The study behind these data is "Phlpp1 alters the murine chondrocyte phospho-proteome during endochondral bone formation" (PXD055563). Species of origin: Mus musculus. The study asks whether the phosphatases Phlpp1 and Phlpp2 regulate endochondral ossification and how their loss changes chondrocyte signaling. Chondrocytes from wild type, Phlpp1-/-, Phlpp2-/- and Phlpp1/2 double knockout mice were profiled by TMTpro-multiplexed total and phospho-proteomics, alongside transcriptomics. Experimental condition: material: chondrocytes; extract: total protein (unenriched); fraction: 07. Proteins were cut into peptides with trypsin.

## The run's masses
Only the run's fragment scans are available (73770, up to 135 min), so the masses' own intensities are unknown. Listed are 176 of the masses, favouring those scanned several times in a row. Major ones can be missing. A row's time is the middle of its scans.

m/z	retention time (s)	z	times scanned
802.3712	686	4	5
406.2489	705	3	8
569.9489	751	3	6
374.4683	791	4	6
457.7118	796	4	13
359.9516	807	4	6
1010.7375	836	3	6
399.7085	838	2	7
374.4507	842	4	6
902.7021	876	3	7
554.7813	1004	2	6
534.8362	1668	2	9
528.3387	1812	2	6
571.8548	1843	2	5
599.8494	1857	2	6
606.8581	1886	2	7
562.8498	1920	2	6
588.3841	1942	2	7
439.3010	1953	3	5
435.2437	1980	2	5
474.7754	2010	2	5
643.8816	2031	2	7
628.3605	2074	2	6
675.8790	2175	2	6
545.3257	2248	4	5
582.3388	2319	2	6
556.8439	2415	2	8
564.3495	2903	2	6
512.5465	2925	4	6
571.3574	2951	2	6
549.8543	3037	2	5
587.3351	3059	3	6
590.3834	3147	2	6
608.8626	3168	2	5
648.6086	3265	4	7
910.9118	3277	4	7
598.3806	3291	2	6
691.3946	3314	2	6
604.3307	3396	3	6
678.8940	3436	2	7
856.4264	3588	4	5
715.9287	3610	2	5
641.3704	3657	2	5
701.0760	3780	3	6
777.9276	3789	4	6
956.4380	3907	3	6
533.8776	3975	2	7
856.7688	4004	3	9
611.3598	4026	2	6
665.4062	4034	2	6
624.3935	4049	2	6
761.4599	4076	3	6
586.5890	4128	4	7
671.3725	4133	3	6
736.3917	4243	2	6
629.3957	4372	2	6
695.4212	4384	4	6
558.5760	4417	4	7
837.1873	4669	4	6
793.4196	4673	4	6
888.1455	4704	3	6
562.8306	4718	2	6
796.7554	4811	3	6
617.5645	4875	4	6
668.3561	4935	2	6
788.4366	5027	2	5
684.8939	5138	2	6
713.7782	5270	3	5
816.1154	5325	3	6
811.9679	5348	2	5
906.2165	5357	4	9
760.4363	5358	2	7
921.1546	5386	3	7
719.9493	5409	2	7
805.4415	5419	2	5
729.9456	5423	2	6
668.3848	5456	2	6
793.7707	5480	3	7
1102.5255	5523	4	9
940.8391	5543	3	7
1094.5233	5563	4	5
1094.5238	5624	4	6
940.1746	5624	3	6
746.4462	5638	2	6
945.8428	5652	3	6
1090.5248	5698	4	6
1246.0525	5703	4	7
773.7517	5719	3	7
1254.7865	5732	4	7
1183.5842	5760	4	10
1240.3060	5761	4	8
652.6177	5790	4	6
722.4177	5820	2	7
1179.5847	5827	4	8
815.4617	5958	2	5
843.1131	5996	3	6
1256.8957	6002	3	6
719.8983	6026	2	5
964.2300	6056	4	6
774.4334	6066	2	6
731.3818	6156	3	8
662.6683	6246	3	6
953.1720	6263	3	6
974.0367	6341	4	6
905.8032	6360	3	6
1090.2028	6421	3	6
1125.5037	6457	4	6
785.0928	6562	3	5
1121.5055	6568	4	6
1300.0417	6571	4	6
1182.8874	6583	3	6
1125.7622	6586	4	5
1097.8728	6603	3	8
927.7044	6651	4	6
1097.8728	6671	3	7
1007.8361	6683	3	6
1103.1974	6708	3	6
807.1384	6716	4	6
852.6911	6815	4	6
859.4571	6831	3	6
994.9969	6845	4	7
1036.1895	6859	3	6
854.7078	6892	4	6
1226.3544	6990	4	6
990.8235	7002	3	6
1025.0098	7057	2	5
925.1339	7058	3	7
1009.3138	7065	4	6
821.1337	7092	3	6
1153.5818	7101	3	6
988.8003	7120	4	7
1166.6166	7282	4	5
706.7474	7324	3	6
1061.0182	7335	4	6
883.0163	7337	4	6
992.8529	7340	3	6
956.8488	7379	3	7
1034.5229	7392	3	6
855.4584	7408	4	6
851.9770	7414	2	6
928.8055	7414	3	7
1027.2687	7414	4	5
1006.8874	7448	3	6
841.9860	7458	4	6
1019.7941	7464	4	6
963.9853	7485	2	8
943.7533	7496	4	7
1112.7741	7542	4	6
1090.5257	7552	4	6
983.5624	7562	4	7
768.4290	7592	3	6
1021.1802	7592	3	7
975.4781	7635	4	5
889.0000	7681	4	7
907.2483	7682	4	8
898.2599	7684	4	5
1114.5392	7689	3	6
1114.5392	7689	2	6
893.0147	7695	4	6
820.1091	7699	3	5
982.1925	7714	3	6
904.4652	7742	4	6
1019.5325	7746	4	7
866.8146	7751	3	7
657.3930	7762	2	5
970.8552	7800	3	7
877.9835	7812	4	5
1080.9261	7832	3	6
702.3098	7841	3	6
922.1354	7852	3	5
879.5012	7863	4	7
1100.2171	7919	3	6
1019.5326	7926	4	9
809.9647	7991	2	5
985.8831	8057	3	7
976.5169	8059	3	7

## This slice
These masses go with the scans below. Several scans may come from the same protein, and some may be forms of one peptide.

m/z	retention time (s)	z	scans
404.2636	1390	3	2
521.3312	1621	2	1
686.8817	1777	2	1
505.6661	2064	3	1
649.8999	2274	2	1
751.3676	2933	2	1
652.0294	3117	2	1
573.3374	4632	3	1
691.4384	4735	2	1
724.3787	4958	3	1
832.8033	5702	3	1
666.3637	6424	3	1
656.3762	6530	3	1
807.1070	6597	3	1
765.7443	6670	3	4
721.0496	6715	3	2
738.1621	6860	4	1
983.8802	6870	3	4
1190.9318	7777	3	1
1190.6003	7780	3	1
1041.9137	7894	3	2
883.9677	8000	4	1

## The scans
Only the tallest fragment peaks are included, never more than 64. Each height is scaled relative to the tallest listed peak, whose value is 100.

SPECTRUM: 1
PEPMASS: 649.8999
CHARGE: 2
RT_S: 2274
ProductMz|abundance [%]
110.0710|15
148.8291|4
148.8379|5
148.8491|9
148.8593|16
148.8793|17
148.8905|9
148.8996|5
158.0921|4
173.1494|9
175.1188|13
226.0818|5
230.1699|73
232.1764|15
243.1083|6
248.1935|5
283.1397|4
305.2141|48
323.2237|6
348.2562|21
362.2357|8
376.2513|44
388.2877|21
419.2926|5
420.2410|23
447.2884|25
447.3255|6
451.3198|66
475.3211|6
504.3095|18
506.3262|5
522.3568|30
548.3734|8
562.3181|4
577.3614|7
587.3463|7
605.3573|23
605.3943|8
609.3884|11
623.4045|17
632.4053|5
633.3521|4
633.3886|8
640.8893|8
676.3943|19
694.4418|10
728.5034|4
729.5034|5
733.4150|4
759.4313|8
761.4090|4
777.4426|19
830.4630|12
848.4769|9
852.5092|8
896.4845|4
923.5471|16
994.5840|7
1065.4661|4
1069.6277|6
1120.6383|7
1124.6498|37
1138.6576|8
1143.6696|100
Best match: [TMTpro]-AAGTATAK[TMTpro]
Chance of being right: 99%
Protein: Histone H1.4 (H1-4, P43274)
Peak assignments: y1 (451.3198), y2 (522.3568), y3 (623.4045), y4 (694.4418), y6 (852.5092), y7 (923.5471), b1 (376.2513), b2 (447.2884), b3 (504.3095), b4 (605.3573), b5 (676.3943), b6 (777.4426), b7 (848.4769), y3-H2O (605.3943), b4-H2O (587.3463), b6-H2O (759.4313), b7-H2O (830.4630), a1 (348.2562), a2 (419.2926), a4 (577.3614), parent-H2O++ (640.8893), cleaved tag (305.2141)

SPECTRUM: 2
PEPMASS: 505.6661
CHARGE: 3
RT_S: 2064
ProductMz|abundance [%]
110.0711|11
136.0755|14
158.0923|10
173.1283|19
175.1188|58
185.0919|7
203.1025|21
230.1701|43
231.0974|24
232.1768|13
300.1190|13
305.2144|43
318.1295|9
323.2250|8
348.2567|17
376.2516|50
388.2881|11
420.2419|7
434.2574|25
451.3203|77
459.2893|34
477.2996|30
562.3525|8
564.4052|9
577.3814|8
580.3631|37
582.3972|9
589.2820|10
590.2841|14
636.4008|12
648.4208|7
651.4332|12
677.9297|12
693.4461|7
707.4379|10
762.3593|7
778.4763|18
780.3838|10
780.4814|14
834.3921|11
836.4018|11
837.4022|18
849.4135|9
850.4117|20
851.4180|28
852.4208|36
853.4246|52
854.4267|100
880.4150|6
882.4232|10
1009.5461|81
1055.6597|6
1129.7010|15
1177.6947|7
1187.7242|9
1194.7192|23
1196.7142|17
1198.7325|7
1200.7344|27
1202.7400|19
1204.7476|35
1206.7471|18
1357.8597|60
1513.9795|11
Best match: [TMTpro]-K[TMTpro]AAGGAK[TMTpro]
Chance of being right: 70%
Other candidates: [TMTpro]-K[TMTpro]AAGAGK[TMTpro], probability 20%
More than one peptide fits the precursor and some of the fragments.
Protein: Histone H1.4 (H1-4, P43274), if the peptide is right
Peak assignments, assuming the first: y1 (451.3203), y4 (636.4008), y5 (707.4379), y6 (778.4763), y3-NH3 (562.3525), cleaved tag (305.2144)

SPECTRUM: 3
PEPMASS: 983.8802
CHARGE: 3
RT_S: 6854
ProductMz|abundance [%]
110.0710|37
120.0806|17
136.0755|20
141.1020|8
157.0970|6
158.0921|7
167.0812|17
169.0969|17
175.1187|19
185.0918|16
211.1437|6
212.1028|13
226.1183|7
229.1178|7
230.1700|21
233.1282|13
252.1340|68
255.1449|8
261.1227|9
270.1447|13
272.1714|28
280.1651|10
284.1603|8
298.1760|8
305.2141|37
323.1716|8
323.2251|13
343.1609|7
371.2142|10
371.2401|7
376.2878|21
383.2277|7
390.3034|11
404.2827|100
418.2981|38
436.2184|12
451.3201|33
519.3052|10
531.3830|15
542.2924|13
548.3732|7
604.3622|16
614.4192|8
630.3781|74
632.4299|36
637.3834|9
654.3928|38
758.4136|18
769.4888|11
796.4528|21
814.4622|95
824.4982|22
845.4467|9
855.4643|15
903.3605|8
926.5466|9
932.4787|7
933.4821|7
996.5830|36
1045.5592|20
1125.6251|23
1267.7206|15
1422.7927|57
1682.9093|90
Best match: [TMTpro]-VPEPSPATALPYPSLEATGLPSVVPR
Chance of being right: 90%
Protein: Vacuolar protein sorting-associated protein 37B (Vps37b, Q8R0J7)
Peak assignments: y1 (175.1187), y2 (272.1714), y3 (371.2401), y6 (654.3928), y8 (824.4982), y10 (996.5830), y11 (1125.6251), y14 (1422.7927), y16 (1682.9093), b1 (404.2827), b3 (630.3781), b5 (814.4622), b10 (1267.7206), y1-NH3 (158.0921), y2-NH3 (255.1449), b5-H2O (796.4528), a1 (376.2878), internal PA-CO (141.1020), internal PS-CO (157.0970), internal PS-H2O (167.0812), internal PA (169.0969), internal PS (185.0918), internal LP (211.1437), internal PY-CO (233.1282), internal PAT-H2O (252.1340), internal PY (261.1227), internal PAT (270.1447), internal PSL-H2O (280.1651), internal PSV (284.1603), internal PSL (298.1760), internal TALP (383.2277), imm. Y (136.0755), cleaved tag (305.2141)

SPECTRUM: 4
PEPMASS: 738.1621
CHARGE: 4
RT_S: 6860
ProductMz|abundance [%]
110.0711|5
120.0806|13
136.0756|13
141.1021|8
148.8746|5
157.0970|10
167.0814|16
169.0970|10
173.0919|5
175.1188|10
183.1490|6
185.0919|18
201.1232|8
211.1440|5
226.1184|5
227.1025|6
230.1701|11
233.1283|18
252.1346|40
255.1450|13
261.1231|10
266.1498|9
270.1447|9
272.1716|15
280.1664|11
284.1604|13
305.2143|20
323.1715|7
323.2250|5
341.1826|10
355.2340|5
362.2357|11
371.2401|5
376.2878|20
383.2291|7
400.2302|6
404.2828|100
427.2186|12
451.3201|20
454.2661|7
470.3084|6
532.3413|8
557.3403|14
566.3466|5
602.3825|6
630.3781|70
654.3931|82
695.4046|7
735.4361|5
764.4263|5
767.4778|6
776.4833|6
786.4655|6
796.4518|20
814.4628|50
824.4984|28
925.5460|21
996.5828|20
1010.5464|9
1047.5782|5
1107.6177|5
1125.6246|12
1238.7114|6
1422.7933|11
Same neutral mass as scan 3, in a different charge state and at about the same time. Shared peaks include that scan's y1, y2, y3, y6, y8, y10, y11 and y14.
Best match: [TMTpro]-VPEPSPATALPYPSLEATGLPSVVPR
Chance of being right: 99%
Protein: Vacuolar protein sorting-associated protein 37B (Vps37b, Q8R0J7)
Peak assignments: y1 (175.1188), y2 (272.1716), y3 (371.2401), y4 (470.3084), y5 (557.3403), y6 (654.3931), y7 (767.4778), y8 (824.4984), y9 (925.5460), y10 (996.5828), y11 (1125.6246), y12 (1238.7114), y14 (1422.7933), b1 (404.2828), b3 (630.3781), b5 (814.4628), y2-NH3 (255.1450), y11-H2O (1107.6177), b5-H2O (796.4518), a1 (376.2878), a3 (602.3825), a5 (786.4655), internal PA-CO (141.1021), internal PS-CO (157.0970), internal PS-H2O (167.0814), internal PA (169.0970), internal AT (173.0919), internal LP-CO (183.1490), internal PS (185.0919), internal SL (201.1232), internal LP (211.1440), internal PE (227.1025), internal PY-CO (233.1283), internal PAT-H2O (252.1346), internal PY (261.1231), internal PSV-H2O (266.1498), internal PAT (270.1447), internal PSV (284.1604), internal PATA (341.1826), internal TALP (383.2291), internal PSLE (427.2186), internal PATAL (454.2661), imm. Y (136.0756), cleaved tag (305.2143)

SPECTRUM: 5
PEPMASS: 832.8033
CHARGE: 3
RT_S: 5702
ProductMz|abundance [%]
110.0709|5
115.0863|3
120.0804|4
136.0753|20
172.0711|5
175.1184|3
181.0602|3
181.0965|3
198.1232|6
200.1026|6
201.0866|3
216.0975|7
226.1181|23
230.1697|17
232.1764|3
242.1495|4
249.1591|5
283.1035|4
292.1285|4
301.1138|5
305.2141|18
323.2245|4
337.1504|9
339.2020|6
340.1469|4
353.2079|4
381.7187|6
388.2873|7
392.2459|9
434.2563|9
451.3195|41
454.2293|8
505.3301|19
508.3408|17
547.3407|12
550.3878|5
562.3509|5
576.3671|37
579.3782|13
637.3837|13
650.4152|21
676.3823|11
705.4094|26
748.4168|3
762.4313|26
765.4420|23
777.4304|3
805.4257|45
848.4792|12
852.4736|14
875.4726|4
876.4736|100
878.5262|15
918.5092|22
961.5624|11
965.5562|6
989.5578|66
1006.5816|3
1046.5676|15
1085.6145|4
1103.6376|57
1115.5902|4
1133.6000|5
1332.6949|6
Best match: [TMTpro]-SLAEGNLLYQPQLDAQK[TMTpro]
Chance of being right: 99%
Protein: Vacuolar protein sorting-associated protein 37B (Vps37b, Q8R0J7)
Peak assignments: y1 (451.3195), y2 (579.3782), y3 (650.4152), y4 (765.4420), y5 (878.5262), y6 (1006.5816), y7 (1103.6376), b1 (392.2459), b2 (505.3301), b3 (576.3671), b4 (705.4094), b5 (762.4313), b6 (876.4736), b7 (989.5578), y2-NH3 (562.3509), y4-NH3 (748.4168), b8-NH3 (1085.6145), a6 (848.4792), a7 (961.5624), internal GN (172.0711), internal QP-CO (198.1232), internal AQ (200.1026), internal AE (201.0866), internal QP (226.1181), internal QL (242.1495), internal EGN-H2O (283.1035), internal YQ (292.1285), internal EGN (301.1138), internal PQL (339.2020), internal PQLD (454.2293), imm. Y (136.0753), cleaved tag (305.2141)

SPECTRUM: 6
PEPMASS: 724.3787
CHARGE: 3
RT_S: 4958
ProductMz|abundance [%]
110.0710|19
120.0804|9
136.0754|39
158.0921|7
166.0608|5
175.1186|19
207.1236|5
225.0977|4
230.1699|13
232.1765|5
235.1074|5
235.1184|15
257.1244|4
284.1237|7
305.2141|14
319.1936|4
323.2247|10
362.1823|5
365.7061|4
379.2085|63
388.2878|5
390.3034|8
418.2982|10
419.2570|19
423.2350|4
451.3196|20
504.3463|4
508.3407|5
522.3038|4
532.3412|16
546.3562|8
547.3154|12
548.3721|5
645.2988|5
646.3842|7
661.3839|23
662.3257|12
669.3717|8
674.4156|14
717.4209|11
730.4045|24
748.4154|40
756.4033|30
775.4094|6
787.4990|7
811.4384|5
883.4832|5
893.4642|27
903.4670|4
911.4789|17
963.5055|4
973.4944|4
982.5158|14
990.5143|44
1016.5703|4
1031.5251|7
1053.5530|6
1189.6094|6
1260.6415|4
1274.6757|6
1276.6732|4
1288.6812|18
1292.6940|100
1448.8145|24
Best match: [TMTpro]-NLESYAAQPHSFVFTR
Chance of being right: 99%
Protein: Suppressor of SWI4 1 homolog (Ppan, Q91YU8)
Peak assignments: y1 (175.1186), y3 (423.2350), y4 (522.3038), y5 (669.3717), y6 (756.4033), y7 (893.4642), y8 (990.5143), y10 (1189.6094), y11 (1260.6415), b1 (419.2570), b2 (532.3412), b3 (661.3839), b4 (748.4154), b5 (911.4789), b6 (982.5158), b7 (1053.5530), y1-NH3 (158.0921), y8-NH3 (973.4944), b4-H2O (730.4045), a2 (504.3463), a5 (883.4832), internal PH-CO (207.1236), internal HS (225.0977), internal YA (235.1074), internal PH (235.1184), imm. H (110.0710), imm. F (120.0804), imm. Y (136.0754), cleaved tag (305.2141)
Further peaks fit a co-eluting peptide: [TMTpro]-LQQLPADFGR [z=2] - y3 (379.2085), b2 (546.3562), y6 (662.3257), b3 (674.4156), y7 (775.4094), b4 (787.4990), y8 (903.4670), y9 (1031.5251)

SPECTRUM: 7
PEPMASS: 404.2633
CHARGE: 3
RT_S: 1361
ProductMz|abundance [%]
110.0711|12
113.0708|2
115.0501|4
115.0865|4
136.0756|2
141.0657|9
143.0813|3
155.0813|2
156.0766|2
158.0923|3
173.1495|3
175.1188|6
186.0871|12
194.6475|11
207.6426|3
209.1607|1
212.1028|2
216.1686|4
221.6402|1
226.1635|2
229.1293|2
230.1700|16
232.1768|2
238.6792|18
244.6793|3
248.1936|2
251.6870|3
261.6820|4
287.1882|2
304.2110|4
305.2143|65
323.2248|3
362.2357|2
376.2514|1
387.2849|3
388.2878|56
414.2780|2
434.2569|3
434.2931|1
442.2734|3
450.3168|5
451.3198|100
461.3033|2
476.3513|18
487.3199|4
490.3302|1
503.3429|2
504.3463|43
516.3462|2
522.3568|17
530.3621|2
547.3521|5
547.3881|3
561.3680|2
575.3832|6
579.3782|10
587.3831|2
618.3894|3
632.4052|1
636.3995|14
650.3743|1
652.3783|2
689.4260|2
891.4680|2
Best match: K[TMTpro]AAGGAK[TMTpro]
Chance of being right: 65%
Other candidates: [TMTpro]-KAAGGAK[TMTpro], probability 5%
Same sequence; the site is what is uncertain.
Protein: Histone H1.4 (H1-4, P43274), if the peptide is right
Peak assignments, assuming the first: y1 (451.3198), y1++ (226.1635), y2 (522.3568), y2++ (261.6820), y3 (579.3782), y4 (636.3995), b2 (504.3463), b3 (575.3832), b4 (632.4052), b5 (689.4260), y1-NH3 (434.2931), y3-H2O (561.3680), y4-H2O (618.3894), b2-NH3 (487.3199), a2 (476.3513), a3 (547.3881), internal GG (115.0501), internal AA-CO (115.0865), internal AA (143.0813), internal AGG (186.0871), cleaved tag (305.2143)

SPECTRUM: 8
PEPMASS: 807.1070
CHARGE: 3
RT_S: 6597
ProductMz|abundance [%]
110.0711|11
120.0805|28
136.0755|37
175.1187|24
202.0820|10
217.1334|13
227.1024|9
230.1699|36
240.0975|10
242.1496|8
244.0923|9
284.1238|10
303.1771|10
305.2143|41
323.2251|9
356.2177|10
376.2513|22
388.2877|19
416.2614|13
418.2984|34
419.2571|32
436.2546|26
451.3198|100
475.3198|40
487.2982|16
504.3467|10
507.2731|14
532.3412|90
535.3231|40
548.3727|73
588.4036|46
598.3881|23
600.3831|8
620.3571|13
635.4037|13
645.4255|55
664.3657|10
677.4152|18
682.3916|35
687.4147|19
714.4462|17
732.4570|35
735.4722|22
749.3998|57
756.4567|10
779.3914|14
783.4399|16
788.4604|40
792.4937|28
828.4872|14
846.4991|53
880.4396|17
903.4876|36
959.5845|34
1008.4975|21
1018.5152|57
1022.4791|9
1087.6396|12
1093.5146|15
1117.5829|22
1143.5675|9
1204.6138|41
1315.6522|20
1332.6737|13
Best match: [TMTpro]-NLISNLQQSVDDTSLAIQR
Chance of being right: 99%
Protein: Collectin-12 (Colec12, Q8K4Q8)
Peak assignments: y1 (175.1187), y2 (303.1771), y3 (416.2614), y4 (487.2982), y5 (600.3831), y6 (687.4147), y7 (788.4604), y8 (903.4876), y9 (1018.5152), y10 (1117.5829), y11 (1204.6138), y12 (1332.6737), b1 (419.2571), b2 (532.3412), b3 (645.4255), b4 (732.4570), b5 (846.4991), b6 (959.5845), b7 (1087.6396), y12-NH3 (1315.6522), b4-H2O (714.4462), b5-H2O (828.4872), a2 (504.3467), internal SN (202.0820), internal LQ (242.1496), cleaved tag (305.2143)

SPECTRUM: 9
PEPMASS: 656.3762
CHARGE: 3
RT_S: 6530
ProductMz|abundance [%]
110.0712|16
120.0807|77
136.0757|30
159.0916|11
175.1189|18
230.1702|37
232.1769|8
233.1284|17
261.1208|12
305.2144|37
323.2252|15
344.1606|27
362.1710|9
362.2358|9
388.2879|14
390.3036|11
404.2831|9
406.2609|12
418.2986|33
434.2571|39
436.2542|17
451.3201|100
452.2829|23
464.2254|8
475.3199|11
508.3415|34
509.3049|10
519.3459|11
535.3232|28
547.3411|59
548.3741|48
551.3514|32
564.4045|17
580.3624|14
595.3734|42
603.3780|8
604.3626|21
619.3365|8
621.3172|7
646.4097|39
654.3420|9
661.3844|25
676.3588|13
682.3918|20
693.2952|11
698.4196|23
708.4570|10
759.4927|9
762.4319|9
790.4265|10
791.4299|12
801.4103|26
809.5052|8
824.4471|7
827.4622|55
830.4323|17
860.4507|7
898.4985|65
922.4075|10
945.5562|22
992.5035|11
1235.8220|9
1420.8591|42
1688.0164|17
Best match: [TMTpro]-FVFEAPYTLSGK[TMTpro]
Chance of being right: 99%
Protein: Dedicator of cytokinesis protein 11 (Dock11, A2AF47)
Peak assignments: y1 (451.3201), y2 (508.3415), y3 (595.3734), y4 (708.4570), y5 (809.5052), b1 (452.2829), b2 (551.3514), b3 (698.4196), b4 (827.4622), b5 (898.4985), internal PYT-H2O (344.1606), internal PYT (362.1710), imm. F (120.0807), imm. Y (136.0757), cleaved tag (305.2144)

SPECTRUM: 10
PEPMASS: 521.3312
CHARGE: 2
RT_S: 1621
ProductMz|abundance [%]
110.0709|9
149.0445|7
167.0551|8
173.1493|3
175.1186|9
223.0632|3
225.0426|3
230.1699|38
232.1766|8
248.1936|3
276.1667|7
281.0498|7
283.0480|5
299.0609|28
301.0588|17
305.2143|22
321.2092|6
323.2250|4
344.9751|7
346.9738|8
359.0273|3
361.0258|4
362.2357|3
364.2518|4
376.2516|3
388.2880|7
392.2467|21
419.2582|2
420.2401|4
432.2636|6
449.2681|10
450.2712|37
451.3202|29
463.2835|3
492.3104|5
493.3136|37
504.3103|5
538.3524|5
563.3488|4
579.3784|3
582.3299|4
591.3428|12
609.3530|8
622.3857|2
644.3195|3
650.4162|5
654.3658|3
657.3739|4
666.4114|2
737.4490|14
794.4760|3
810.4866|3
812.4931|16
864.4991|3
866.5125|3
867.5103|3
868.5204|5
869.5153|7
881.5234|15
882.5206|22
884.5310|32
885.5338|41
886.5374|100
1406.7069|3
Best match: none found

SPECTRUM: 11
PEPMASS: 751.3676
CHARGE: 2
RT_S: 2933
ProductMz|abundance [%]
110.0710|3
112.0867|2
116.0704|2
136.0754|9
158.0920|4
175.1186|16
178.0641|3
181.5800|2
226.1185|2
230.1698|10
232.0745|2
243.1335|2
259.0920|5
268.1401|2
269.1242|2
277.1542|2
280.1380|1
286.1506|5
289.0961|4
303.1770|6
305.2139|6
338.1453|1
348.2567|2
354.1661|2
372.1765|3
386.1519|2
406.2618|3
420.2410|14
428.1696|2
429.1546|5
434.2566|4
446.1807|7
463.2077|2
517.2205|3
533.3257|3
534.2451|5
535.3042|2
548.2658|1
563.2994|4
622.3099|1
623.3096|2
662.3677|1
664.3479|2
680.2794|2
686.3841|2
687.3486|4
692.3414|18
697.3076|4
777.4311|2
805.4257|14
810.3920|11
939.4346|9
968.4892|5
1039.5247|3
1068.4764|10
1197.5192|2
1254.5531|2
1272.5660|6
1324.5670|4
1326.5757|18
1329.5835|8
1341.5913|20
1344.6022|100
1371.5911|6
Best match: [TMTpro]-EEELYAC[Carbamidomethyl]QR
Chance of being right: 99%
Protein: Transmembrane protein 59 (Tmem59, Q9QY73)
Peak assignments: y1 (175.1186), y2 (303.1770), y3 (463.2077), y4 (534.2451), y5 (697.3076), y6 (810.3920), y7 (939.4346), y8 (1068.4764), b1 (434.2566), b2 (563.2994), b3 (692.3414), b4 (805.4257), b5 (968.4892), b6 (1039.5247), y1-NH3 (158.0920), y2-NH3 (286.1506), y3-NH3 (446.1807), y4-NH3 (517.2205), y5-NH3 (680.2794), a1 (406.2618), a2 (535.3042), a3 (664.3479), a4 (777.4311), internal EEL-H2O (354.1661), internal EEL (372.1765), imm. R-NH3 (112.0867), imm. Y (136.0754), cleaved tag (305.2139)

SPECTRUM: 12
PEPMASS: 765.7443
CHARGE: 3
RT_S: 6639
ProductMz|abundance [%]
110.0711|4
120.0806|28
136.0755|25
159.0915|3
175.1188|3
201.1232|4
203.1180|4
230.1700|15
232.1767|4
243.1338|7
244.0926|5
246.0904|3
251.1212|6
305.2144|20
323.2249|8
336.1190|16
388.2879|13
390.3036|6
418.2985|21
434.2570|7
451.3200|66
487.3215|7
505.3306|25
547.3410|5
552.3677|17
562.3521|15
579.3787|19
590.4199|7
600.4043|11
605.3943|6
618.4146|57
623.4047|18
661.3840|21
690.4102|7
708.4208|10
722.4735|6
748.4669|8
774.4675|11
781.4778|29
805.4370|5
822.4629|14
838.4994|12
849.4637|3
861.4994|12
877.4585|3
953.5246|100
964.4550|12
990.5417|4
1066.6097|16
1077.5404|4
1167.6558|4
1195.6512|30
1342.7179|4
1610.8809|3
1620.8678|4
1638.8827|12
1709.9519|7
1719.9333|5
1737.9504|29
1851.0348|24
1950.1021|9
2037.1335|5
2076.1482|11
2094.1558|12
Best match: [TMTpro]-LSIYGDLEFMNEQK[TMTpro]
Chance of being right: 99%
Protein: Transmembrane protein 59 (Tmem59, Q9QY73)
Peak assignments: y1 (451.3200), y2 (579.3787), y3 (708.4208), y4 (822.4629), b1 (418.2985), b2 (505.3306), b3 (618.4146), b4 (781.4778), b5 (838.4994), b6 (953.5246), b7 (1066.6097), b8 (1195.6512), b9 (1342.7179), y2-NH3 (562.3521), y3-H2O (690.4102), y4-NH3 (805.4370), b2-H2O (487.3215), b3-H2O (600.4043), a1 (390.3036), a3 (590.4199), a8 (1167.6558), internal SI (201.1232), internal LE (243.1338), internal NE (244.0926), internal MN (246.0904), internal YGD (336.1190), imm. F (120.0806), imm. Y (136.0755), cleaved tag (305.2144)

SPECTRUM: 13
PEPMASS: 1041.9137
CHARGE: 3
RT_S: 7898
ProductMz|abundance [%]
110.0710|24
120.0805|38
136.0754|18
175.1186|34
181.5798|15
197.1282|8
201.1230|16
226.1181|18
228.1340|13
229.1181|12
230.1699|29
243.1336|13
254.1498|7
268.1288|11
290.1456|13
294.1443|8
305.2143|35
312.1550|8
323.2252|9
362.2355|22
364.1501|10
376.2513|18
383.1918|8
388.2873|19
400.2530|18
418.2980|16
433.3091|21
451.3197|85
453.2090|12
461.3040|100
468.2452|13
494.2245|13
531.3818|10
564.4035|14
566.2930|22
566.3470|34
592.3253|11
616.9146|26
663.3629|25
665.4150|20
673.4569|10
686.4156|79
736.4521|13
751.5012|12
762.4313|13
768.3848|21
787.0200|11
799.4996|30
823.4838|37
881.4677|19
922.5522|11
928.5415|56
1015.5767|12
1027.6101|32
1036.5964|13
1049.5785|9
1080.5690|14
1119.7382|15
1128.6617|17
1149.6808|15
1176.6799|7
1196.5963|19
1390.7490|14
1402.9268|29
Best match: unidentified

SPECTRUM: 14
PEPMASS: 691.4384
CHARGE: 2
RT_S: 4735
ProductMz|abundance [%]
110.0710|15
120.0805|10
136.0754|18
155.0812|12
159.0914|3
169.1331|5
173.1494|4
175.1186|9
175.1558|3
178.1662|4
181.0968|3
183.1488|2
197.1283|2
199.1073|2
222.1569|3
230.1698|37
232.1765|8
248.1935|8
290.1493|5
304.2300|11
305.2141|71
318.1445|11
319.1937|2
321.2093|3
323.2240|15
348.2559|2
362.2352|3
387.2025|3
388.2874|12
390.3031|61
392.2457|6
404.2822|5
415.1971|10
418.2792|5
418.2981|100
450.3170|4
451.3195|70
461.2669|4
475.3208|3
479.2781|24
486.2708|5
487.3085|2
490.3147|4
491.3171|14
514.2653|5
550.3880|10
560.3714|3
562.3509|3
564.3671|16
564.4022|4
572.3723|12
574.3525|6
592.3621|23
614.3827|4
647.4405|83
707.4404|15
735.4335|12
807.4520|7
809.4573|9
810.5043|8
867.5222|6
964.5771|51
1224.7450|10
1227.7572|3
Best match: [TMTpro]-LPGYPVK[TMTpro]
Chance of being right: 99%
Protein: Progranulin (Grn, P28798)
Peak assignments: y1 (451.3195), y2 (550.3880), y3 (647.4405), y4 (810.5043), y5 (867.5222), y6 (964.5771), b1 (418.2981), b3 (572.3723), b4 (735.4335), a1 (390.3031), a4 (707.4404), internal PG (155.0812), internal PV-CO (169.1331), internal PV (197.1283), internal PGY (318.1445), internal PGYP (415.1971), internal PGYPV (514.2653), imm. Y (136.0754), cleaved tag (305.2141)

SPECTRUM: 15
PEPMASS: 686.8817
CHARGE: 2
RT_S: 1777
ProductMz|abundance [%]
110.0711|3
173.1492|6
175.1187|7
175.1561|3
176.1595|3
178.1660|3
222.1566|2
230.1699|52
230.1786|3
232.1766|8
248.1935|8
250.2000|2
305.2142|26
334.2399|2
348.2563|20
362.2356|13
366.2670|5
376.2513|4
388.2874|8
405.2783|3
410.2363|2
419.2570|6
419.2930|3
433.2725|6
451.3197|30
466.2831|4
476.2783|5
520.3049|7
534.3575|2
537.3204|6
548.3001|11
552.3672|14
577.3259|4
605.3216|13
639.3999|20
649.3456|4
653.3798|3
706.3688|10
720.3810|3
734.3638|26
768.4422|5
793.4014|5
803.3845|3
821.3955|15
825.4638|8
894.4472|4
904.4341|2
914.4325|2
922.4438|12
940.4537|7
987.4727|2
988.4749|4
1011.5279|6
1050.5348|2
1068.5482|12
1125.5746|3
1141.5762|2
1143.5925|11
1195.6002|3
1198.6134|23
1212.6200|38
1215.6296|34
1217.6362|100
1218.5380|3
Best match: [TMTpro]-GGEGESTK[TMTpro]
Chance of being right: 99%
Protein: Crystallin beta-gamma domain containing 1 (Crybg1, A0A0G2JG52)
Peak assignments: y1 (451.3197), y2 (552.3672), y3 (639.3999), y4 (768.4422), y5 (825.4638), y7 (1011.5279), b1 (362.2356), b2 (419.2570), b3 (548.3001), b4 (605.3216), b5 (734.3638), b6 (821.3955), b7 (922.4438), y2-H2O (534.3575), b6-H2O (803.3845), b7-H2O (904.4341), a1 (334.2399), a3 (520.3049), a4 (577.3259), a5 (706.3688), a6 (793.4014), a7 (894.4472), cleaved tag (305.2142)

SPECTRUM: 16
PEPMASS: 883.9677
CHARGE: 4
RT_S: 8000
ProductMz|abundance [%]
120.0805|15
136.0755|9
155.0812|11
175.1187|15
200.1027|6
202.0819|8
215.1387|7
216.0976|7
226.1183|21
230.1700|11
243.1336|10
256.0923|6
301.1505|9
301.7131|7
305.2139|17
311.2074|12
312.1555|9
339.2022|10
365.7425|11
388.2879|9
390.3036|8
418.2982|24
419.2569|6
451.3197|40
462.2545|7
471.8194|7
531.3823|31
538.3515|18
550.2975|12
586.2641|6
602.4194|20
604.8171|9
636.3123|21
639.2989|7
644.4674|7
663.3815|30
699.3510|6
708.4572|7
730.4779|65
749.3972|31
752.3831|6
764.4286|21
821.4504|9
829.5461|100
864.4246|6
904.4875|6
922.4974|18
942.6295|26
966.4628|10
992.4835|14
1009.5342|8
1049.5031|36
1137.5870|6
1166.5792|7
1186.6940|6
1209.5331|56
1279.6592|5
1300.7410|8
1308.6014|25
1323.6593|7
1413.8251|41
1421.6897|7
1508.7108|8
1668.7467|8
Best match: [TMTpro]-IIAQVLEDNLLPGAIC[Carbamidomethyl]SLVC[Carbamidomethyl]GGADIGTTMAR
Chance of being right: 99%
Protein: Alpha-aminoadipic semialdehyde dehydrogenase (Aldh7a1, Q9DBF1)
Peak assignments: y1 (175.1187), y6 (636.3123), y7 (749.3972), y8 (864.4246), y10 (992.4835), y11 (1049.5031), y12 (1209.5331), y13 (1308.6014), y14 (1421.6897), y15 (1508.7108), y16 (1668.7467), b1 (418.2982), b2 (531.3823), b3 (602.4194), b4 (730.4779), b5 (829.5461), b6 (942.6295), b8 (1186.6940), b9 (1300.7410), b10 (1413.8251), a1 (390.3036), internal PG (155.0812), internal AQ (200.1027), internal LE-CO (215.1387), internal PGA (226.1183), internal LE (243.1336), internal LPGA (339.2022), internal PGAIC[Carbamidomethyl]S (586.2641), cleaved tag (305.2139)

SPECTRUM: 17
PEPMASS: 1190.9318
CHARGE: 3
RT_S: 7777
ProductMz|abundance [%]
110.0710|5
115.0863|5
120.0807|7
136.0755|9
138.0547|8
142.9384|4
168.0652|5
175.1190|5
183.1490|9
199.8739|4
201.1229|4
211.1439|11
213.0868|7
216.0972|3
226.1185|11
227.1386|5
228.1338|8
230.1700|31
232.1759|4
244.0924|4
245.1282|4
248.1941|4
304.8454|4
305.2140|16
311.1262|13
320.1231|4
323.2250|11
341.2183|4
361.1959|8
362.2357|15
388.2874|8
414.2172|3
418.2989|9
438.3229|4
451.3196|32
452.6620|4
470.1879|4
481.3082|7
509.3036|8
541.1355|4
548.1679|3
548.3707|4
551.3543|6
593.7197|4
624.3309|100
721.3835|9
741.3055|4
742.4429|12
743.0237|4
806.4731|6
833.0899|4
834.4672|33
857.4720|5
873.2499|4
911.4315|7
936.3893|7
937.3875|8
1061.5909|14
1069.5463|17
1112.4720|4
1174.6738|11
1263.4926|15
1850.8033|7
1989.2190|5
Best match: [TMTpro]-GFDPLLNLVLDGTMEYM[Oxidation]RDPDDQYK[TMTpro] isolated at M+1
Chance of being right: 45%
Other candidates: [TMTpro]-GFDPLLNLVLDGTM[Oxidation]EYMRDPDDQYK[TMTpro] isolated at M+1, probability 45%
Same sequence; the site is what is uncertain.
Protein: U6 snRNA-associated Sm-like protein LSm7 (Lsm7, Q9CQQ8)
Peak assignments, assuming the first: y1 (451.3196), y3 (742.4429), y4 (857.4720), y6 (1069.5463), b1 (362.2357), b2 (509.3036), b3 (624.3309), b4 (721.3835), b5 (834.4672), b7 (1061.5909), b8 (1174.6738), a2 (481.3082), a5 (806.4731), internal PL-CO (183.1490), internal PL (211.1439), internal DP (213.0868), internal DQ-CO (216.0972), internal LN (228.1338), internal DQ (244.0924), internal LLN (341.2183), internal PLLNL (551.3543), imm. F (120.0807), imm. Y (136.0755), cleaved tag (305.2140)

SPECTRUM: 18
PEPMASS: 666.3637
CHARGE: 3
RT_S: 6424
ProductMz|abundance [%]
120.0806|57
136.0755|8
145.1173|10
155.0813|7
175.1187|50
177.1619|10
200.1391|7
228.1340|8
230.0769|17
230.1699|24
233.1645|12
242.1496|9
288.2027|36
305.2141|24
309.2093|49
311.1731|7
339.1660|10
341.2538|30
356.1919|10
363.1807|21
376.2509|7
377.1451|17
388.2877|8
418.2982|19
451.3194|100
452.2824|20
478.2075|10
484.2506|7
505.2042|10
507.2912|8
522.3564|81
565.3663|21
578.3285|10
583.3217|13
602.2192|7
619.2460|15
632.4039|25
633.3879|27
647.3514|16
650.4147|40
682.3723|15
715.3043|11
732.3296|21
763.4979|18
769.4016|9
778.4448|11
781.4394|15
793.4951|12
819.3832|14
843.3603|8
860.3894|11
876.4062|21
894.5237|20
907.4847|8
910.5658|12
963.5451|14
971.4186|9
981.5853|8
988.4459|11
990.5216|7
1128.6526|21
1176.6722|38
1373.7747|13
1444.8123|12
Best match: NDFQNLQQVFLQAK[TMTpro]
Chance of being right: 99%
Protein: Collectin-12 (Colec12, Q8K4Q8)
Peak assignments: y1 (451.3194), y2 (522.3564), y3 (650.4147), y4 (763.4979), y5 (910.5658), b2 (230.0769), b3 (377.1451), b4 (505.2042), b5 (619.2460), b6 (732.3296), b7 (860.3894), b8 (988.4459), y3-H2O (632.4039), b5-NH3 (602.2192), b6-NH3 (715.3043), b7-NH3 (843.3603), b8-NH3 (971.4186), internal QNL (356.1919), internal QNLQ (484.2506), imm. F (120.0806), cleaved tag (305.2141)

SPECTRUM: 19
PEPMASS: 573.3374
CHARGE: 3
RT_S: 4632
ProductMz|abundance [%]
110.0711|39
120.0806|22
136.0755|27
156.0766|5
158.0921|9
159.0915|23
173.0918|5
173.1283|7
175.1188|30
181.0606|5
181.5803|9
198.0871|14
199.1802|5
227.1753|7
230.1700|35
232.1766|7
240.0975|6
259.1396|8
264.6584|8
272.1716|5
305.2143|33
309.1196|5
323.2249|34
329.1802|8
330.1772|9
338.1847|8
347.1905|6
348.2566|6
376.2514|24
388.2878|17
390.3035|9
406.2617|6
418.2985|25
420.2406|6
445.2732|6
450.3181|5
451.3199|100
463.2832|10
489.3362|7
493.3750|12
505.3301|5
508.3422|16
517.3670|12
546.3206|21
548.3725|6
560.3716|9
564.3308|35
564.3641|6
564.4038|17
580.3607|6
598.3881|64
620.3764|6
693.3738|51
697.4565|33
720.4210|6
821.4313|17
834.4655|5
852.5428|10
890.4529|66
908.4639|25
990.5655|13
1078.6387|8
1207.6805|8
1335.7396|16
Best match: [TMTpro]-ASTEQSIVFK[TMTpro]
Chance of being right: 99%
Protein: Crystallin beta-gamma domain containing 1 (Crybg1, A0A0G2JG52)
Peak assignments: y1 (451.3199), y2 (598.3881), y3 (697.4565), b1 (376.2514), b2 (463.2832), b3 (564.3308), b4 (693.3738), b5 (821.4313), b6 (908.4639), b2-H2O (445.2732), b3-H2O (546.3206), b6-H2O (890.4529), a1 (348.2566), internal QSI (329.1802), imm. F (120.0806), cleaved tag (305.2143)

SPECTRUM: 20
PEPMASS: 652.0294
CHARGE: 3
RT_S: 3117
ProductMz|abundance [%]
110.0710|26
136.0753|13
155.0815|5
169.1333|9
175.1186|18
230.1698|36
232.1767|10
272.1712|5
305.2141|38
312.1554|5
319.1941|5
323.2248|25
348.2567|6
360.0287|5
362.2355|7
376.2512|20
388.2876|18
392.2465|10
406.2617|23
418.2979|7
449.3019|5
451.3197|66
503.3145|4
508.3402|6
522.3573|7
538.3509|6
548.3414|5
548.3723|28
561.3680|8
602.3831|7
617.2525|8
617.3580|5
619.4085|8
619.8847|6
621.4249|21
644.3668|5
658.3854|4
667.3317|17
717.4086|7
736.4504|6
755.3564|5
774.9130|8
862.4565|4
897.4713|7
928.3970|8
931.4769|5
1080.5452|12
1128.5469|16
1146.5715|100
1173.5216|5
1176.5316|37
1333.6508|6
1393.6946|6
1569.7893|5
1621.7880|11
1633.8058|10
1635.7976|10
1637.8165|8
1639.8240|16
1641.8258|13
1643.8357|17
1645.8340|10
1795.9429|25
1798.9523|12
Best match: [TMTpro]-TPVDRDTEDGLK[TMTpro]
Chance of being right: 99%
Protein: Kelch-like protein 11 (Klhl11, Q8CE33)
Peak assignments: y1 (451.3197), y3 (621.4249), y4 (736.4504), y11++ (774.9130), b1 (406.2617), b2 (503.3145), b3 (602.3831), b4 (717.4086), b9 (1333.6508), b9++ (667.3317), cleaved tag (305.2141)

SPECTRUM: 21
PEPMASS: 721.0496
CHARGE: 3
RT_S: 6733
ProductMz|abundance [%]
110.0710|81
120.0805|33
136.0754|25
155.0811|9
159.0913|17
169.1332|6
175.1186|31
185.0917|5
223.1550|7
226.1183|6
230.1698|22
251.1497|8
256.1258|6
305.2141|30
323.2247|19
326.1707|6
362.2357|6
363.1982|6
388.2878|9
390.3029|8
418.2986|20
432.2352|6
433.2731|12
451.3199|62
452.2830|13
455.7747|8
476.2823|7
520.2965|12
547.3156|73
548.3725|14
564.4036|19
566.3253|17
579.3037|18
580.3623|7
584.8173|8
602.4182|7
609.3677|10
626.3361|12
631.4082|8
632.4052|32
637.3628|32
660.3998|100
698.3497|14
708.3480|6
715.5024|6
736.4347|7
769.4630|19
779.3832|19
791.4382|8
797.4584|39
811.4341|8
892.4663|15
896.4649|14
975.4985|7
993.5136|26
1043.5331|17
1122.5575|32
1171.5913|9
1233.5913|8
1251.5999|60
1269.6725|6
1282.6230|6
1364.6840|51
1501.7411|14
Best match: [TMTpro]-GANLHLEETLAEFWAR
Chance of being right: 99%
Protein: Glypican-1 (Gpc1, Q9QZF2)
Peak assignments: y1 (175.1186), y3 (432.2352), y4 (579.3037), y5 (708.3480), y6 (779.3832), y7 (892.4663), y8 (993.5136), y9 (1122.5575), y10 (1251.5999), y11 (1364.6840), y12 (1501.7411), b1 (362.2357), b2 (433.2731), b3 (547.3156), b4 (660.3998), b5 (797.4584), b6++ (455.7747), b7++ (520.2965), b8++ (584.8173), b9 (1269.6725), y8-H2O (975.4985), y10-H2O (1233.5913), b9-H2O++ (626.3361), a4 (632.4052), a5 (769.4630), internal LH-CO (223.1550), internal LH (251.1497), imm. H (110.0710), imm. F (120.0805), imm. W (159.0913), cleaved tag (305.2141)

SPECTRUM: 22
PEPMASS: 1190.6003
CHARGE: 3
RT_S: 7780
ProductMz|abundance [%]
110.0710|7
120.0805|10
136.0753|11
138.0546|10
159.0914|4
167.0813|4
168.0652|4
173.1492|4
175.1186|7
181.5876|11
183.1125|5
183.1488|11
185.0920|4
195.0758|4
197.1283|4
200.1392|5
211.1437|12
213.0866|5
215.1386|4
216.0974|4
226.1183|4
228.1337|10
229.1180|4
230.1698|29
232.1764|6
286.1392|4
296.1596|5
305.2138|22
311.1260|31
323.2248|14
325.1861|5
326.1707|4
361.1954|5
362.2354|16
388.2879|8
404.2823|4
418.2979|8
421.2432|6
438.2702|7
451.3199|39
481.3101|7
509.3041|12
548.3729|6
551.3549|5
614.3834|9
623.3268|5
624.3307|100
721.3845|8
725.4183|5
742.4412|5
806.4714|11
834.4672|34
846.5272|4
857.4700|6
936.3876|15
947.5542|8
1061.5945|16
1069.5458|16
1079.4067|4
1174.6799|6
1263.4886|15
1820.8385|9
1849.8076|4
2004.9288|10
Best match: [TMTpro]-GFDPLLNLVLDGTMEYM[Oxidation]RDPDDQYK[TMTpro]
Chance of being right: 50%
Other candidates: [TMTpro]-GFDPLLNLVLDGTM[Oxidation]EYMRDPDDQYK[TMTpro], probability 50%
Same sequence; the site is what is uncertain.
Protein: U6 snRNA-associated Sm-like protein LSm7 (Lsm7, Q9CQQ8)
Peak assignments, assuming the first: y1 (451.3199), y2 (614.3834), y3 (742.4412), y4 (857.4700), y6 (1069.5458), b1 (362.2354), b2 (509.3041), b3 (624.3307), b4 (721.3845), b5 (834.4672), b6 (947.5542), b7 (1061.5945), b8 (1174.6799), y3-NH3 (725.4183), y14-CH4SO (2004.9288), a2 (481.3101), a5 (806.4714), internal PL-CO (183.1488), internal DP-CO (185.0920), internal LN-CO (200.1392), internal PL (211.1437), internal DP (213.0866), internal LN (228.1337), internal LD (229.1180), internal LDG (286.1392), internal DPL (326.1707), internal PLLN (438.2702), internal PLLNL (551.3549), imm. F (120.0805), imm. Y (136.0753), cleaved tag (305.2138)

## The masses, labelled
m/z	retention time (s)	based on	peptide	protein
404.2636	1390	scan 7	K[TMTpro]AAGGAK[TMTpro] (uncertain)	H1-4, if the peptide is right
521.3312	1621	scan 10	unlabelled	-
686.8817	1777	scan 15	[TMTpro]-GGEGESTK[TMTpro]	Crybg1
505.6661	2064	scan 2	[TMTpro]-K[TMTpro]AAGGAK[TMTpro] (uncertain)	H1-4, if the peptide is right
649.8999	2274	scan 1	[TMTpro]-AAGTATAK[TMTpro]	H1-4
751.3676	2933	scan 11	[TMTpro]-EEELYAC[Carbamidomethyl]QR	Tmem59
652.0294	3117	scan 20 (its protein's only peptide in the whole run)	[TMTpro]-TPVDRDTEDGLK[TMTpro]	Klhl11 (rests on one peptide)
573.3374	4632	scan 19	[TMTpro]-ASTEQSIVFK[TMTpro]	Crybg1
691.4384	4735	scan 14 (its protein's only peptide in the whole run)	[TMTpro]-LPGYPVK[TMTpro]	Grn (rests on one peptide)
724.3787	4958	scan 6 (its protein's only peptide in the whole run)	[TMTpro]-NLESYAAQPHSFVFTR	Ppan (rests on one peptide)
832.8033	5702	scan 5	[TMTpro]-SLAEGNLLYQPQLDAQK[TMTpro]	Vps37b
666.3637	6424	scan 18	NDFQNLQQVFLQAK[TMTpro]	Colec12
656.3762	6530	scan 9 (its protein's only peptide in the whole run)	[TMTpro]-FVFEAPYTLSGK[TMTpro]	Dock11 (rests on one peptide)
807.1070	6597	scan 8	[TMTpro]-NLISNLQQSVDDTSLAIQR	Colec12
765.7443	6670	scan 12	[TMTpro]-LSIYGDLEFMNEQK[TMTpro]	Tmem59
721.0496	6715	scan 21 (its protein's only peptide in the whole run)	[TMTpro]-GANLHLEETLAEFWAR	Gpc1 (rests on one peptide)
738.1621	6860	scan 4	[TMTpro]-VPEPSPATALPYPSLEATGLPSVVPR	Vps37b
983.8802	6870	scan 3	[TMTpro]-VPEPSPATALPYPSLEATGLPSVVPR	Vps37b
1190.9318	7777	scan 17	[TMTpro]-GFDPLLNLVLDGTMEYM[Oxidation]RDPDDQYK[TMTpro] isolated at M+1 (site uncertain)	Lsm7
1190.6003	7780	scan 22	[TMTpro]-GFDPLLNLVLDGTMEYM[Oxidation]RDPDDQYK[TMTpro] (site uncertain)	Lsm7
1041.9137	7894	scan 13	unlabelled	-
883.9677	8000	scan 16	[TMTpro]-IIAQVLEDNLLPGAIC[Carbamidomethyl]SLVC[Carbamidomethyl]GGADIGTTMAR	Aldh7a1

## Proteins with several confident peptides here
- Scans 3, 4 and 5: 2 peptides of Vacuolar protein sorting-associated protein 37B (Vps37b, Q8R0J7). These scans cover residues 54-70 and 180-205 of its 285 residues.
- Scans 8 and 18: 2 peptides of Collectin-12 (Colec12, Q8K4Q8). These scans cover residues 218-236 and 239-252 of its 742 residues.
- Scans 11 and 12: 2 peptides of Transmembrane protein 59 (Tmem59, Q9QY73). These scans cover residues 64-72 and 274-287 of its 323 residues.
- Scans 15 and 19: 2 peptides of Crystallin beta-gamma domain containing 1 (Crybg1, A0A0G2JG52). These scans cover residues 716-723 and 1138-1147 of its 2065 residues.